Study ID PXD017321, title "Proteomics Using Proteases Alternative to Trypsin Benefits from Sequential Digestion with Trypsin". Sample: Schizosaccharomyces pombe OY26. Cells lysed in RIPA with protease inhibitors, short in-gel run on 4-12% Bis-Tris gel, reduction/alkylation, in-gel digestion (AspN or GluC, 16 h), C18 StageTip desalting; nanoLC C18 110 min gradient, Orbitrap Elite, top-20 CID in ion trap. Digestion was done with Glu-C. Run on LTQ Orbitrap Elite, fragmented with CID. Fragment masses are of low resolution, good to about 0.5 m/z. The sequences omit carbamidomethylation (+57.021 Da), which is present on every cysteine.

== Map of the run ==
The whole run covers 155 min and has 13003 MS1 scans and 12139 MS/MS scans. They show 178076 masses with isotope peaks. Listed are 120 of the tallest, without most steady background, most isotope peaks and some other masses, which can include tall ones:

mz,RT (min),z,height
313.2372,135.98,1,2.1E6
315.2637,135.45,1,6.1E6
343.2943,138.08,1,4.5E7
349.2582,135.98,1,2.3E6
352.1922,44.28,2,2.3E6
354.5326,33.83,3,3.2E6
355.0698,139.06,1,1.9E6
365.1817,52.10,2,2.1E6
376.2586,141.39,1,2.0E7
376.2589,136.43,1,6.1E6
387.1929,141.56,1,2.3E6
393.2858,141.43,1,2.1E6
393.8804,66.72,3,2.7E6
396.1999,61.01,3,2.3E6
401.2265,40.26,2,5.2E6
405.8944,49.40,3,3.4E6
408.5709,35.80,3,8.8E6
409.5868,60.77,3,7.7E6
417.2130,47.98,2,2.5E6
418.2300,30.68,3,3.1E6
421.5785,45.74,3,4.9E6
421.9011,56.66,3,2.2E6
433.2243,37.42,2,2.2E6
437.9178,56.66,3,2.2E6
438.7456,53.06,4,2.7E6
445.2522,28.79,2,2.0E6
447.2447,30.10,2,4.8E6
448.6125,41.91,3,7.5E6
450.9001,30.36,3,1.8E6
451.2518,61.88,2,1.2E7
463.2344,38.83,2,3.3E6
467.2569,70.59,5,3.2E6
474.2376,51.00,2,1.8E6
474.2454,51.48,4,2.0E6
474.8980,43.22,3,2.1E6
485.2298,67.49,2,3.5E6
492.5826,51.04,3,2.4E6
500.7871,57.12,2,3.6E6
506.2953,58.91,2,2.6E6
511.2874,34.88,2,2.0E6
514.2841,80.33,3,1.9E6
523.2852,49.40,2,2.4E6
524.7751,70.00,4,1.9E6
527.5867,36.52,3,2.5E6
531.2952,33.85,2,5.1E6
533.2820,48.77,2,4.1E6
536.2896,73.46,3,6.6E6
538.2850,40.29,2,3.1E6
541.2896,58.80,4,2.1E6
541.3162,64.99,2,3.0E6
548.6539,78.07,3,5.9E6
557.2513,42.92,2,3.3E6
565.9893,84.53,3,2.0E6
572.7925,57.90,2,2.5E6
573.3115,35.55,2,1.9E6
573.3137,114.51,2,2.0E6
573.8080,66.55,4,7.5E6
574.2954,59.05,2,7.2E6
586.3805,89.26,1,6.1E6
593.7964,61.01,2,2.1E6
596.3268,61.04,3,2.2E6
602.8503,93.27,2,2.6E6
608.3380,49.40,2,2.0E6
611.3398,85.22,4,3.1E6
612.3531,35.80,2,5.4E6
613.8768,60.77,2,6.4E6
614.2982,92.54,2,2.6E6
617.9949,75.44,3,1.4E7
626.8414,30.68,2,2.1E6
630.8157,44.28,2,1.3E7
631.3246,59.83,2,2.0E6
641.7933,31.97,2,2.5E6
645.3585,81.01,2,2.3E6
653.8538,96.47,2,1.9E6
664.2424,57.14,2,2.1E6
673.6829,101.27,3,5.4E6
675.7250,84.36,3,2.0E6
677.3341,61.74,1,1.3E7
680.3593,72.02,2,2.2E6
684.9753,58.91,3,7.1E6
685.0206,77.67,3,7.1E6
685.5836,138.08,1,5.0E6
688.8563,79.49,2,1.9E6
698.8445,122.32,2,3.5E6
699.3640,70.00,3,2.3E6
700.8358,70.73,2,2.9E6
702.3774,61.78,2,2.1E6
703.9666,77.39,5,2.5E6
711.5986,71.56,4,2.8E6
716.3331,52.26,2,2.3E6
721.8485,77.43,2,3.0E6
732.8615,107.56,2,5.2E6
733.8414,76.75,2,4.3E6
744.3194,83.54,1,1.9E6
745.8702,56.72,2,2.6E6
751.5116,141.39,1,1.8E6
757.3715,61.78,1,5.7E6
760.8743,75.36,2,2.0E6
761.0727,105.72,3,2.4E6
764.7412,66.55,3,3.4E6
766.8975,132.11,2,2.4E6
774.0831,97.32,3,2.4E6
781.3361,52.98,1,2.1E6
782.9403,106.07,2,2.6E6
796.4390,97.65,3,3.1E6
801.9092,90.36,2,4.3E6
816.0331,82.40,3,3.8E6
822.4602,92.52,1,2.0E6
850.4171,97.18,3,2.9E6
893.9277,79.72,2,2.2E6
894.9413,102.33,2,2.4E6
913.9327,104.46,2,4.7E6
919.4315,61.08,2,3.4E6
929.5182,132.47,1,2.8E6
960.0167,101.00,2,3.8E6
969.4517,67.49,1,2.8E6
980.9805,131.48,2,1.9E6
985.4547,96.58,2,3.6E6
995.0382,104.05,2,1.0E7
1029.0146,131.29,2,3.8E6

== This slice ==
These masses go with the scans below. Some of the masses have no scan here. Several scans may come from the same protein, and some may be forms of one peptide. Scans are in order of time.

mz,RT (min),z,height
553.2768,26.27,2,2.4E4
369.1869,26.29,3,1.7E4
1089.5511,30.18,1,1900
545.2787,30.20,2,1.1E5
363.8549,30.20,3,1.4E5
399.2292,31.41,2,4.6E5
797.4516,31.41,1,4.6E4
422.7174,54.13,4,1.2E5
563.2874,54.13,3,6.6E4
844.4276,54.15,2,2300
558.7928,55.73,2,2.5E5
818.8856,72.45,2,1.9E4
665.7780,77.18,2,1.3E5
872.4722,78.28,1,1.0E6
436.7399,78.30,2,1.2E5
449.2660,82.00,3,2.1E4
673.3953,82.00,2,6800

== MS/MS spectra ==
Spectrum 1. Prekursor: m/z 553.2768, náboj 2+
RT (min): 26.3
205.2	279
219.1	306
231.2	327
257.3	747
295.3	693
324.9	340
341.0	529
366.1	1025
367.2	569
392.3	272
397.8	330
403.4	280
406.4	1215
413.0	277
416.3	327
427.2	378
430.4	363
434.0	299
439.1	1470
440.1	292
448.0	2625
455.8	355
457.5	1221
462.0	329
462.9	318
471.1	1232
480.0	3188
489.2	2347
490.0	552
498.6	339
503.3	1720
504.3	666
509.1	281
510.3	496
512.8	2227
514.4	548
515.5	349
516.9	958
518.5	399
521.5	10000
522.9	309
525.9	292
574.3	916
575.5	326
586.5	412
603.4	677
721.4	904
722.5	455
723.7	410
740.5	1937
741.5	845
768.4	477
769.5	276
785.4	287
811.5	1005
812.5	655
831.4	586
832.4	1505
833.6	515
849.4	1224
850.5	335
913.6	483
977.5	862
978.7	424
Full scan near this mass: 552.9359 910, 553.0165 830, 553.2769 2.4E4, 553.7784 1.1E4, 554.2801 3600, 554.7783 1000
Best candidate: KKQFAHAM(ox)E, probability 99%
Source protein: ATP-dependent 6-phosphofructokinase (pfk1, O42938)
What each peak is:
205.2	279 unassigned
219.1	306 unassigned
231.2	327 unassigned
257.3	747 b2
295.3	693 y2
324.9	340 unassigned
341.0	529 unassigned
366.1	1025 y3
367.2	569 unassigned
392.3	272 unassigned
397.8	330 unassigned
403.4	280 unassigned
406.4	1215 b7^2
413.0	277 unassigned
416.3	327 unassigned
427.2	378 unassigned
430.4	363 unassigned
434.0	299 unassigned
439.1	1470 unassigned
440.1	292 unassigned
448.0	2625 unassigned
455.8	355 unassigned
457.5	1221 unassigned
462.0	329 unassigned
462.9	318 unassigned
471.1	1232 unassigned
480.0	3188 b8^2
489.2	2347 y8^2
490.0	552 unassigned
498.6	339 unassigned
503.3	1720 y4
504.3	666 y4 isotope
509.1	281 unassigned
510.3	496 unassigned
512.8	2227 unassigned
514.4	548 b4-H2O
515.5	349 unassigned
516.9	958 unassigned
518.5	399 unassigned
521.5	10000 unassigned
522.9	309 unassigned
525.9	292 unassigned
574.3	916 y5
575.5	326 unassigned
586.5	412 unassigned
603.4	677 b5
721.4	904 y6
722.5	455 unassigned
723.7	410 unassigned
740.5	1937 b6
741.5	845 b6 isotope
768.4	477 unassigned
769.5	276 unassigned
785.4	287 unassigned
811.5	1005 b7
812.5	655 b7 isotope
831.4	586 y7-H2O
832.4	1505 y7-NH3
833.6	515 y7-NH3 isotope
849.4	1224 y7
850.5	335 y7 isotope
913.6	483 unassigned
977.5	862 y8
978.7	424 unassigned

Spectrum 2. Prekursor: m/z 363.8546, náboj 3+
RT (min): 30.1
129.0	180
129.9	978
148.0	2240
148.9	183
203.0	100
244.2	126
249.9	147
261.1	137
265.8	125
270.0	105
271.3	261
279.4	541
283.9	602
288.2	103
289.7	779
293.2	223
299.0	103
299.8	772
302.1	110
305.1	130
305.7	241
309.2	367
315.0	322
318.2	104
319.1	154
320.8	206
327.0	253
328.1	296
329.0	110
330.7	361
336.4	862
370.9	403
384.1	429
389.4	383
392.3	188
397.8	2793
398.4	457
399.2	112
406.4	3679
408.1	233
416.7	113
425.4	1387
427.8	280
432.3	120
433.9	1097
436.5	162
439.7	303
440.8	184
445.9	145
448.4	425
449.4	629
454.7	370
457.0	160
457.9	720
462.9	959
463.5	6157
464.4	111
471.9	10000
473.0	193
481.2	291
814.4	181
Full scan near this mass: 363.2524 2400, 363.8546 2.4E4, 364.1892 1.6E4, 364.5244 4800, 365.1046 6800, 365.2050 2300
Compared with scan 1, the neutral mass is about 16.00 Da lighter. Recurring here: that scan's b7^2. Moved by the same mass, divided by the ion's charge: scan 1's b8^2 to 471.9, y8^2 to 481.2.
Best candidate: KKQFAHAME, probability 99%
Source protein: ATP-dependent 6-phosphofructokinase (pfk1, O42938)
What each peak is:
129.0	180 unassigned
129.9	978 y1-H2O
148.0	2240 y1
148.9	183 unassigned
203.0	100 unassigned
244.2	126 unassigned
249.9	147 unassigned
261.1	137 unassigned
265.8	125 unassigned
270.0	105 unassigned
271.3	261 unassigned
279.4	541 unassigned
283.9	602 unassigned
288.2	103 unassigned
289.7	779 unassigned
293.2	223 unassigned
299.0	103 unassigned
299.8	772 unassigned
302.1	110 unassigned
305.1	130 unassigned
305.7	241 unassigned
309.2	367 unassigned
315.0	322 unassigned
318.2	104 unassigned
319.1	154 unassigned
320.8	206 unassigned
327.0	253 unassigned
328.1	296 unassigned
329.0	110 unassigned
330.7	361 unassigned
336.4	862 unassigned
370.9	403 b6^2
384.1	429 unassigned
389.4	383 unassigned
392.3	188 unassigned
397.8	2793 unassigned
398.4	457 unassigned
399.2	112 unassigned
406.4	3679 b7^2
408.1	233 unassigned
416.7	113 unassigned
425.4	1387 unassigned
427.8	280 unassigned
432.3	120 unassigned
433.9	1097 unassigned
436.5	162 unassigned
439.7	303 unassigned
440.8	184 unassigned
445.9	145 unassigned
448.4	425 unassigned
449.4	629 unassigned
454.7	370 unassigned
457.0	160 unassigned
457.9	720 unassigned
462.9	959 b8-H2O^2
463.5	6157 unassigned
464.4	111 unassigned
471.9	10000 b8^2
473.0	193 unassigned
481.2	291 y8^2
814.4	181 unassigned

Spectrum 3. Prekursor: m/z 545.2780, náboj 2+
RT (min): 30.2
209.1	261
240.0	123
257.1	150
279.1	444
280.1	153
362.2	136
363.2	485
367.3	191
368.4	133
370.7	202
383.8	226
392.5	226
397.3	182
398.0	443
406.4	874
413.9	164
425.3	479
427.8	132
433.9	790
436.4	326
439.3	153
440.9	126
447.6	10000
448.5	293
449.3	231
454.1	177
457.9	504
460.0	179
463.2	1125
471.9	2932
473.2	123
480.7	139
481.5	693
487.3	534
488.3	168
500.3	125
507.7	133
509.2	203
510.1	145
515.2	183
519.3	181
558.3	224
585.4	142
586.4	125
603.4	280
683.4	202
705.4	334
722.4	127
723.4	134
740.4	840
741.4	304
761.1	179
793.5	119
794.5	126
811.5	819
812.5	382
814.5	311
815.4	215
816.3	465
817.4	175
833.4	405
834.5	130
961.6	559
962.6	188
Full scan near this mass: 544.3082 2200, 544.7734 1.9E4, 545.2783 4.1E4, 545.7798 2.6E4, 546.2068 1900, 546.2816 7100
Against scan 1, this peptide measures about 16.00 Da lighter. Recurring here: that scan's b5, b6, b7 and b7^2. Shifted by that mass, divided by the ion's charge: scan 1's b8^2 to 471.9, y2 to 279.1, y4 to 487.3, y5 to 558.3, y6 to 705.4.
Best candidate: KKQFAHAME, probability 99%
Source protein: ATP-dependent 6-phosphofructokinase (pfk1, O42938)
What each peak is:
209.1	261 unassigned
240.0	123 unassigned
257.1	150 unassigned
279.1	444 y2
280.1	153 unassigned
362.2	136 unassigned
363.2	485 unassigned
367.3	191 unassigned
368.4	133 unassigned
370.7	202 unassigned
383.8	226 unassigned
392.5	226 unassigned
397.3	182 unassigned
398.0	443 unassigned
406.4	874 b7^2
413.9	164 unassigned
425.3	479 unassigned
427.8	132 unassigned
433.9	790 unassigned
436.4	326 unassigned
439.3	153 unassigned
440.9	126 unassigned
447.6	10000 unassigned
448.5	293 unassigned
449.3	231 unassigned
454.1	177 unassigned
457.9	504 unassigned
460.0	179 unassigned
463.2	1125 unassigned
471.9	2932 b8^2
473.2	123 unassigned
480.7	139 unassigned
481.5	693 unassigned
487.3	534 y4
488.3	168 y4 isotope
500.3	125 unassigned
507.7	133 unassigned
509.2	203 unassigned
510.1	145 unassigned
515.2	183 unassigned
519.3	181 unassigned
558.3	224 y5
585.4	142 unassigned
586.4	125 unassigned
603.4	280 b5
683.4	202 unassigned
705.4	334 y6
722.4	127 unassigned
723.4	134 unassigned
740.4	840 b6
741.4	304 b6 isotope
761.1	179 unassigned
793.5	119 unassigned
794.5	126 unassigned
811.5	819 b7
812.5	382 b7 isotope
814.5	311 unassigned
815.4	215 unassigned
816.3	465 y7-NH3
817.4	175 y7-NH3 isotope
833.4	405 y7
834.5	130 y7 isotope
961.6	559 y8
962.6	188 y8 isotope

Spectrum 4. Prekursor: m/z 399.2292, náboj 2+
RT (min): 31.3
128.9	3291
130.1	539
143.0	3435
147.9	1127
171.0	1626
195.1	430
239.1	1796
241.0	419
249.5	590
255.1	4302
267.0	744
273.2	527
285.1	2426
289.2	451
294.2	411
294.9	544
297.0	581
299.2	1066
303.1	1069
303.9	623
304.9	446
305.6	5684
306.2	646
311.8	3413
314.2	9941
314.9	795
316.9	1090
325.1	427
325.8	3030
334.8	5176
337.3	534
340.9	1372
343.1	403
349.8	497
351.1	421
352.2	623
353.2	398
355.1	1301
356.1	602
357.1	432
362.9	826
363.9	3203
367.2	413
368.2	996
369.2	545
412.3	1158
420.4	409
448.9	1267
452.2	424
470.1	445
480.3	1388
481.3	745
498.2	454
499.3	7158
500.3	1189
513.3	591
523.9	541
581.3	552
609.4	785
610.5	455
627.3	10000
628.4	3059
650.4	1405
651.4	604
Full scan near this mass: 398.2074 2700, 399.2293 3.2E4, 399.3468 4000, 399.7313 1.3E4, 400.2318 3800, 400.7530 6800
Best candidate: AVKLTHE, probability 99%
Source protein: ATP-dependent 6-phosphofructokinase (pfk1, O42938)
What each peak is:
128.9	3291 unassigned
130.1	539 unassigned
143.0	3435 a2
147.9	1127 y1
171.0	1626 b2
195.1	430 unassigned
239.1	1796 unassigned
241.0	419 unassigned
249.5	590 unassigned
255.1	4302 unassigned
267.0	744 unassigned
273.2	527 unassigned
285.1	2426 y2
289.2	451 unassigned
294.2	411 unassigned
294.9	544 unassigned
297.0	581 unassigned
299.2	1066 b3
303.1	1069 unassigned
303.9	623 unassigned
304.9	446 unassigned
305.6	5684 unassigned
306.2	646 unassigned
311.8	3413 unassigned
314.2	9941 y5^2
314.9	795 unassigned
316.9	1090 unassigned
325.1	427 unassigned
325.8	3030 b6^2
334.8	5176 unassigned
337.3	534 unassigned
340.9	1372 unassigned
343.1	403 unassigned
349.8	497 unassigned
351.1	421 unassigned
352.2	623 unassigned
353.2	398 unassigned
355.1	1301 unassigned
356.1	602 unassigned
357.1	432 unassigned
362.9	826 unassigned
363.9	3203 y6^2
367.2	413 unassigned
368.2	996 y3-H2O
369.2	545 unassigned
412.3	1158 b4
420.4	409 unassigned
448.9	1267 unassigned
452.2	424 unassigned
470.1	445 unassigned
480.3	1388 unassigned
481.3	745 unassigned
498.2	454 unassigned
499.3	7158 y4
500.3	1189 y4 isotope
513.3	591 b5
523.9	541 unassigned
581.3	552 unassigned
609.4	785 y5-H2O
610.5	455 unassigned
627.3	10000 y5
628.4	3059 y5 isotope
650.4	1405 b6
651.4	604 b6 isotope

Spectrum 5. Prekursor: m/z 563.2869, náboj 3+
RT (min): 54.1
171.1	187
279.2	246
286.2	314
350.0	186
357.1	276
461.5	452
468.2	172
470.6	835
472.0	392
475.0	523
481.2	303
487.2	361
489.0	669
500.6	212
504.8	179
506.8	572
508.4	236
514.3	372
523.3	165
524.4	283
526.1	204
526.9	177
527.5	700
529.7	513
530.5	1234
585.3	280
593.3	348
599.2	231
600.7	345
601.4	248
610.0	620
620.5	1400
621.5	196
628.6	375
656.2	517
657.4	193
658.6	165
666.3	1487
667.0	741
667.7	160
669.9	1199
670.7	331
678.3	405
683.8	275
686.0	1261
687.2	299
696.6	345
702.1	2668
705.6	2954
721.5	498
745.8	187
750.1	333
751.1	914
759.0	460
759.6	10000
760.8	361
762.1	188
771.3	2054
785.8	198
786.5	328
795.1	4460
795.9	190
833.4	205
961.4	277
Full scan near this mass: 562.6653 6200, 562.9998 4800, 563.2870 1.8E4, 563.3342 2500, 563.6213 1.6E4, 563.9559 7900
Against scan 2, this peptide measures about 598.30 Da heavier. Recurring here: scan 2's y8^2. Shifted by that mass, divided by the ion's charge: that scan's b6^2 to 669.9 (b12^2 here), b7^2 to 705.6 (b13^2 here), b8^2 to 771.3 (b14^2 here).
Best candidate: VADAIEKKQFAHAME, probability 99%
Source protein: ATP-dependent 6-phosphofructokinase (pfk1, O42938)
What each peak is:
171.1	187 unassigned
279.2	246 y2
286.2	314 b3
350.0	186 unassigned
357.1	276 b4
461.5	452 unassigned
468.2	172 unassigned
470.6	835 b13^3
472.0	392 unassigned
475.0	523 unassigned
481.2	303 y8^2
487.2	361 y4
489.0	669 unassigned
500.6	212 unassigned
504.8	179 unassigned
506.8	572 unassigned
508.4	236 unassigned
514.3	372 unassigned
523.3	165 unassigned
524.4	283 unassigned
526.1	204 unassigned
526.9	177 unassigned
527.5	700 unassigned
529.7	513 unassigned
530.5	1234 y14^3
585.3	280 unassigned
593.3	348 unassigned
599.2	231 b6
600.7	345 unassigned
601.4	248 unassigned
610.0	620 y10^2
620.5	1400 unassigned
621.5	196 unassigned
628.6	375 unassigned
656.2	517 unassigned
657.4	193 unassigned
658.6	165 unassigned
666.3	1487 y11^2
667.0	741 unassigned
667.7	160 unassigned
669.9	1199 b12^2
670.7	331 unassigned
678.3	405 unassigned
683.8	275 unassigned
686.0	1261 unassigned
687.2	299 unassigned
696.6	345 unassigned
702.1	2668 y12^2
705.6	2954 b13^2
721.5	498 unassigned
745.8	187 unassigned
750.1	333 unassigned
751.1	914 unassigned
759.0	460 unassigned
759.6	10000 y13^2
760.8	361 unassigned
762.1	188 unassigned
771.3	2054 b14^2
785.8	198 unassigned
786.5	328 unassigned
795.1	4460 y14^2
795.9	190 unassigned
833.4	205 y7
961.4	277 y8

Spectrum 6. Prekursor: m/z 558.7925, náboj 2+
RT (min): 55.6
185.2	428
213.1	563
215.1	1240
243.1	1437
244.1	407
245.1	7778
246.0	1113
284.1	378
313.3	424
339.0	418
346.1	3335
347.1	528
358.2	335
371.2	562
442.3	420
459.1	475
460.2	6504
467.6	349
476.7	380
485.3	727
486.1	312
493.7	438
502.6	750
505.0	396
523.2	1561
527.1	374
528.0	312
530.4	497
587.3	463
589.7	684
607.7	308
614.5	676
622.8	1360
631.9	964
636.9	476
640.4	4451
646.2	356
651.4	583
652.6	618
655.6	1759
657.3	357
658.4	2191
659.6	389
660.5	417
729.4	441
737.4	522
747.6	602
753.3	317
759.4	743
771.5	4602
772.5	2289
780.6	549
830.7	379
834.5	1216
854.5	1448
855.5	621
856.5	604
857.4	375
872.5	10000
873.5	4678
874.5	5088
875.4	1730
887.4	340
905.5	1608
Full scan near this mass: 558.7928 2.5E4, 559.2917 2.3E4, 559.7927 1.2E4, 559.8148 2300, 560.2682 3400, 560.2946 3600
Best candidate: LEDTKAITPE, probability 98%
Source protein: ATP-dependent 6-phosphofructokinase (pfk1, O42938)
What each peak is:
185.2	428 unassigned
213.1	563 unassigned
215.1	1240 a2
243.1	1437 b2
244.1	407 unassigned
245.1	7778 y2
246.0	1113 unassigned
284.1	378 unassigned
313.3	424 unassigned
339.0	418 unassigned
346.1	3335 y3
347.1	528 unassigned
358.2	335 b3
371.2	562 unassigned
442.3	420 unassigned
459.1	475 unassigned
460.2	6504 unassigned
467.6	349 unassigned
476.7	380 unassigned
485.3	727 unassigned
486.1	312 unassigned
493.7	438 unassigned
502.6	750 unassigned
505.0	396 unassigned
523.2	1561 unassigned
527.1	374 unassigned
528.0	312 unassigned
530.4	497 unassigned
587.3	463 b5
589.7	684 unassigned
607.7	308 unassigned
614.5	676 unassigned
622.8	1360 unassigned
631.9	964 unassigned
636.9	476 unassigned
640.4	4451 b6-H2O
646.2	356 unassigned
651.4	583 unassigned
652.6	618 unassigned
655.6	1759 unassigned
657.3	357 unassigned
658.4	2191 y6 or b6
659.6	389 unassigned
660.5	417 unassigned
729.4	441 unassigned
737.4	522 unassigned
747.6	602 unassigned
753.3	317 unassigned
759.4	743 y7
771.5	4602 b7
772.5	2289 b7 isotope
780.6	549 unassigned
830.7	379 unassigned
834.5	1216 unassigned
854.5	1448 b8-H2O
855.5	621 unassigned
856.5	604 unassigned
857.4	375 unassigned
872.5	10000 b8
873.5	4678 b8 isotope
874.5	5088 y8
875.4	1730 y8 isotope
887.4	340 unassigned
905.5	1608 unassigned

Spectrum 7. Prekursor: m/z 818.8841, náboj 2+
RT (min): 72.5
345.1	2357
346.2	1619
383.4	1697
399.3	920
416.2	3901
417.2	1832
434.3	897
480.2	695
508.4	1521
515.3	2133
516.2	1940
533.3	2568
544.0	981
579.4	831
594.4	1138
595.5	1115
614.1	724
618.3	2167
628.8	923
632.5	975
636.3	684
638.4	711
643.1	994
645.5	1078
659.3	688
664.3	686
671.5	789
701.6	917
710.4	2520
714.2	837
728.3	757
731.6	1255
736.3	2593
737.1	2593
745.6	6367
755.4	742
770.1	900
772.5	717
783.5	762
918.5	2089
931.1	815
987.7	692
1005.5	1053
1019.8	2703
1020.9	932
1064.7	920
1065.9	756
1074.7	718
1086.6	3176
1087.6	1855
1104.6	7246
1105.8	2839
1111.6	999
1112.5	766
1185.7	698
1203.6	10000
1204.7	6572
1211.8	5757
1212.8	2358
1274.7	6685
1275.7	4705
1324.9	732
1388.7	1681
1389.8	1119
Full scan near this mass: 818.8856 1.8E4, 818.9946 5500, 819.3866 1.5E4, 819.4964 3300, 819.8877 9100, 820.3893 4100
Best candidate: TVHGISCYSVVANTE, probability 99%
Source protein: ATP-dependent 6-phosphofructokinase (pfk1, O42938)
What each peak is:
345.1	2357 y3-H2O
346.2	1619 unassigned
383.4	1697 unassigned
399.3	920 unassigned
416.2	3901 y4-H2O
417.2	1832 unassigned
434.3	897 y4
480.2	695 a5
508.4	1521 b5
515.3	2133 y5-H2O
516.2	1940 unassigned
533.3	2568 y5
544.0	981 unassigned
579.4	831 unassigned
594.4	1138 unassigned
595.5	1115 unassigned
614.1	724 unassigned
618.3	2167 unassigned
628.8	923 unassigned
632.5	975 y6
636.3	684 unassigned
638.4	711 unassigned
643.1	994 unassigned
645.5	1078 unassigned
659.3	688 unassigned
664.3	686 unassigned
671.5	789 unassigned
701.6	917 unassigned
710.4	2520 unassigned
714.2	837 unassigned
728.3	757 unassigned
731.6	1255 unassigned
736.3	2593 unassigned
737.1	2593 unassigned
745.6	6367 b14^2
755.4	742 b7
770.1	900 unassigned
772.5	717 unassigned
783.5	762 unassigned
918.5	2089 b8
931.1	815 unassigned
987.7	692 unassigned
1005.5	1053 b9
1019.8	2703 unassigned
1020.9	932 unassigned
1064.7	920 unassigned
1065.9	756 unassigned
1074.7	718 unassigned
1086.6	3176 b10-H2O
1087.6	1855 b10-H2O isotope
1104.6	7246 b10
1105.8	2839 b10 isotope
1111.6	999 unassigned
1112.5	766 unassigned
1185.7	698 b11-H2O
1203.6	10000 b11
1204.7	6572 b11 isotope
1211.8	5757 unassigned
1212.8	2358 unassigned
1274.7	6685 b12
1275.7	4705 b12 isotope
1324.9	732 unassigned
1388.7	1681 b13
1389.8	1119 b13 isotope

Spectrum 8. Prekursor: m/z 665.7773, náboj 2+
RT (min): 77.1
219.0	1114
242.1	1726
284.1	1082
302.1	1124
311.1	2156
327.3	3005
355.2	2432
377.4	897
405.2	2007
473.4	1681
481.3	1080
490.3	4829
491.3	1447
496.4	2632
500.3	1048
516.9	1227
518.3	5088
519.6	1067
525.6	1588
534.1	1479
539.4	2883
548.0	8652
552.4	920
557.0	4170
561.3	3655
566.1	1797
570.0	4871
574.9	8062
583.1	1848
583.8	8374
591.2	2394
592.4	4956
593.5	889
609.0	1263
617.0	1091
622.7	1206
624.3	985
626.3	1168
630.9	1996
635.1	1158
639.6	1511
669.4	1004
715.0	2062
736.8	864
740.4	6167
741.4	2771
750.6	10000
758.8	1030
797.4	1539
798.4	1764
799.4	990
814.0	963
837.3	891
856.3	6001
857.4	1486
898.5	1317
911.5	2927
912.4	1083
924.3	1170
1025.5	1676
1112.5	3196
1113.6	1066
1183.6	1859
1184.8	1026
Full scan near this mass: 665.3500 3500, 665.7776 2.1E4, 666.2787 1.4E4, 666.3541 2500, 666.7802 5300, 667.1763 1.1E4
Best candidate: DWMHVAGNNSAE, probability 99%
Source protein: ATP-dependent 6-phosphofructokinase (pfk1, O42938)
What each peak is:
219.0	1114 y2
242.1	1726 unassigned
284.1	1082 b2-H2O
302.1	1124 b2
311.1	2156 unassigned
327.3	3005 unassigned
355.2	2432 unassigned
377.4	897 unassigned
405.2	2007 a3
473.4	1681 unassigned
481.3	1080 unassigned
490.3	4829 unassigned
491.3	1447 unassigned
496.4	2632 unassigned
500.3	1048 unassigned
516.9	1227 unassigned
518.3	5088 unassigned
519.6	1067 unassigned
525.6	1588 unassigned
534.1	1479 unassigned
539.4	2883 unassigned
548.0	8652 unassigned
552.4	920 unassigned
557.0	4170 b10^2
561.3	3655 unassigned
566.1	1797 unassigned
570.0	4871 unassigned
574.9	8062 unassigned
583.1	1848 unassigned
583.8	8374 unassigned
591.2	2394 y6
592.4	4956 b11^2
593.5	889 unassigned
609.0	1263 unassigned
617.0	1091 unassigned
622.7	1206 unassigned
624.3	985 unassigned
626.3	1168 unassigned
630.9	1996 unassigned
635.1	1158 unassigned
639.6	1511 unassigned
669.4	1004 b5
715.0	2062 unassigned
736.8	864 unassigned
740.4	6167 b6
741.4	2771 b6 isotope
750.6	10000 unassigned
758.8	1030 unassigned
797.4	1539 b7
798.4	1764 unassigned
799.4	990 unassigned
814.0	963 unassigned
837.3	891 unassigned
856.3	6001 unassigned
857.4	1486 unassigned
898.5	1317 y9
911.5	2927 b8
912.4	1083 b8 isotope
924.3	1170 unassigned
1025.5	1676 b9
1112.5	3196 b10
1113.6	1066 b10 isotope
1183.6	1859 b11
1184.8	1026 unassigned

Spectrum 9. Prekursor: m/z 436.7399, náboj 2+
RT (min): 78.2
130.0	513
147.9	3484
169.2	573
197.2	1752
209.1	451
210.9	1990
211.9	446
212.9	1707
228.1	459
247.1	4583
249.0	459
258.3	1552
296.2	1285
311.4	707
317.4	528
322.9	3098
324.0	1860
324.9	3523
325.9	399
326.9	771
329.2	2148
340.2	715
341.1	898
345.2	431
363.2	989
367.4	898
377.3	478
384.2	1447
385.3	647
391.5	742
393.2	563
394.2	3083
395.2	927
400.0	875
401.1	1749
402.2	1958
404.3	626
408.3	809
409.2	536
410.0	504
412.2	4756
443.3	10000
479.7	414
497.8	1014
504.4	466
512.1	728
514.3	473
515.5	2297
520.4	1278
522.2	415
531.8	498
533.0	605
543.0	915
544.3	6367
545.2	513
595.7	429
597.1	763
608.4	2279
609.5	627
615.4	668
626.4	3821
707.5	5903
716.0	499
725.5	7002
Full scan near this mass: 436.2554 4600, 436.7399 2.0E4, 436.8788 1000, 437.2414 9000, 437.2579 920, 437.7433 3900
Best candidate: SGLATPVVE, probability 99%
Source protein: ATP-dependent 6-phosphofructokinase (pfk1, O42938)
What each peak is:
130.0	513 y1-H2O
147.9	3484 y1
169.2	573 unassigned
197.2	1752 unassigned
209.1	451 unassigned
210.9	1990 unassigned
211.9	446 unassigned
212.9	1707 unassigned
228.1	459 unassigned
247.1	4583 y2
249.0	459 unassigned
258.3	1552 b3
296.2	1285 unassigned
311.4	707 unassigned
317.4	528 unassigned
322.9	3098 unassigned
324.0	1860 unassigned
324.9	3523 unassigned
325.9	399 unassigned
326.9	771 unassigned
329.2	2148 b4
340.2	715 unassigned
341.1	898 unassigned
345.2	431 unassigned
363.2	989 unassigned
367.4	898 unassigned
377.3	478 unassigned
384.2	1447 unassigned
385.3	647 unassigned
391.5	742 unassigned
393.2	563 unassigned
394.2	3083 unassigned
395.2	927 unassigned
400.0	875 unassigned
401.1	1749 unassigned
402.2	1958 a5
404.3	626 unassigned
408.3	809 unassigned
409.2	536 unassigned
410.0	504 unassigned
412.2	4756 b5-H2O
443.3	10000 y4
479.7	414 unassigned
497.8	1014 unassigned
504.4	466 unassigned
512.1	728 unassigned
514.3	473 unassigned
515.5	2297 unassigned
520.4	1278 unassigned
522.2	415 unassigned
531.8	498 unassigned
533.0	605 unassigned
543.0	915 unassigned
544.3	6367 y5
545.2	513 y5 isotope
595.7	429 unassigned
597.1	763 unassigned
608.4	2279 b7-H2O
609.5	627 b7-H2O isotope
615.4	668 y6
626.4	3821 b7
707.5	5903 unassigned
716.0	499 unassigned
725.5	7002 b8

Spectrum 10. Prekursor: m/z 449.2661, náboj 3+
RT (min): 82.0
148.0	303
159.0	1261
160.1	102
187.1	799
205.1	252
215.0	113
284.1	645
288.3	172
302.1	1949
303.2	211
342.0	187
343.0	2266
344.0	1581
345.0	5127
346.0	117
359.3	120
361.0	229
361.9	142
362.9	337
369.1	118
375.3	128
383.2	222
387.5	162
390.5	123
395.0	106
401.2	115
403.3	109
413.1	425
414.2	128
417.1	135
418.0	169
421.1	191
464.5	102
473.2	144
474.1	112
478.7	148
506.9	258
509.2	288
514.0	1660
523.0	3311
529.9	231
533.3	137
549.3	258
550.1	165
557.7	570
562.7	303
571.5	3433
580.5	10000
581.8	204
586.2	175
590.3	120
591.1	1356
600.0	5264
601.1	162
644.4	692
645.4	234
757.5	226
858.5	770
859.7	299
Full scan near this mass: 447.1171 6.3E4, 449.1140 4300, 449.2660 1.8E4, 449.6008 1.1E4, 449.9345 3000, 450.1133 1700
Best candidate: SVTIKFRLVPGE, probability 99%
Source protein: ATP-dependent 6-phosphofructokinase (pfk1, O42938)
What each peak is:
148.0	303 y1
159.0	1261 a2
160.1	102 unassigned
187.1	799 b2
205.1	252 y2
215.0	113 unassigned
284.1	645 y3-H2O
288.3	172 unassigned
302.1	1949 y3
303.2	211 unassigned
342.0	187 unassigned
343.0	2266 b9-H2O^3
344.0	1581 unassigned
345.0	5127 unassigned
346.0	117 unassigned
359.3	120 unassigned
361.0	229 unassigned
361.9	142 unassigned
362.9	337 unassigned
369.1	118 unassigned
375.3	128 unassigned
383.2	222 unassigned
387.5	162 unassigned
390.5	123 unassigned
395.0	106 unassigned
401.2	115 unassigned
403.3	109 unassigned
413.1	425 unassigned
414.2	128 unassigned
417.1	135 unassigned
418.0	169 unassigned
421.1	191 unassigned
464.5	102 unassigned
473.2	144 unassigned
474.1	112 unassigned
478.7	148 unassigned
506.9	258 unassigned
509.2	288 unassigned
514.0	1660 b9-H2O^2 or y5
523.0	3311 b9^2
529.9	231 y9^2
533.3	137 unassigned
549.3	258 unassigned
550.1	165 unassigned
557.7	570 unassigned
562.7	303 unassigned
571.5	3433 b10^2
580.5	10000 y10^2
581.8	204 unassigned
586.2	175 unassigned
590.3	120 unassigned
591.1	1356 b11-H2O^2
600.0	5264 b11^2
601.1	162 unassigned
644.4	692 unassigned
645.4	234 unassigned
757.5	226 unassigned
858.5	770 unassigned
859.7	299 unassigned

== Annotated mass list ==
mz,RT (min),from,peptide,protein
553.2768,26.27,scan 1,KKQFAHAM(ox)E,pfk1
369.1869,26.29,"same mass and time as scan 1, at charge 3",KKQFAHAM(ox)E,pfk1
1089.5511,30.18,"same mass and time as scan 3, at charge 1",KKQFAHAME,pfk1
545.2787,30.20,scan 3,KKQFAHAME,pfk1
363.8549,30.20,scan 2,KKQFAHAME,pfk1
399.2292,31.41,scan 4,AVKLTHE,pfk1
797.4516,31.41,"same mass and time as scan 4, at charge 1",AVKLTHE,pfk1
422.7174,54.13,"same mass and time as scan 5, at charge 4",VADAIEKKQFAHAME,pfk1
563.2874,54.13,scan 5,VADAIEKKQFAHAME,pfk1
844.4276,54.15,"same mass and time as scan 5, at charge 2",VADAIEKKQFAHAME,pfk1
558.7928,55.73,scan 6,LEDTKAITPE,pfk1
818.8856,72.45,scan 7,TVHGISCYSVVANTE,pfk1
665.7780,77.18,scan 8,DWMHVAGNNSAE,pfk1
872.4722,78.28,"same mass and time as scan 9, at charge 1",SGLATPVVE,pfk1
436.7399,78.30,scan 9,SGLATPVVE,pfk1
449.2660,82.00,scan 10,SVTIKFRLVPGE,pfk1
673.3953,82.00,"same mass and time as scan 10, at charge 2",SVTIKFRLVPGE,pfk1

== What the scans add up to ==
- Scans 1, 2, 3, 4, 5, 6, 7, 8, 9 and 10: 8 peptides of ATP-dependent 6-phosphofructokinase (pfk1, O42938). These scans cover residues 5-19, 58-81, 171-179, 318-327 and 531-552 of its 942 residues.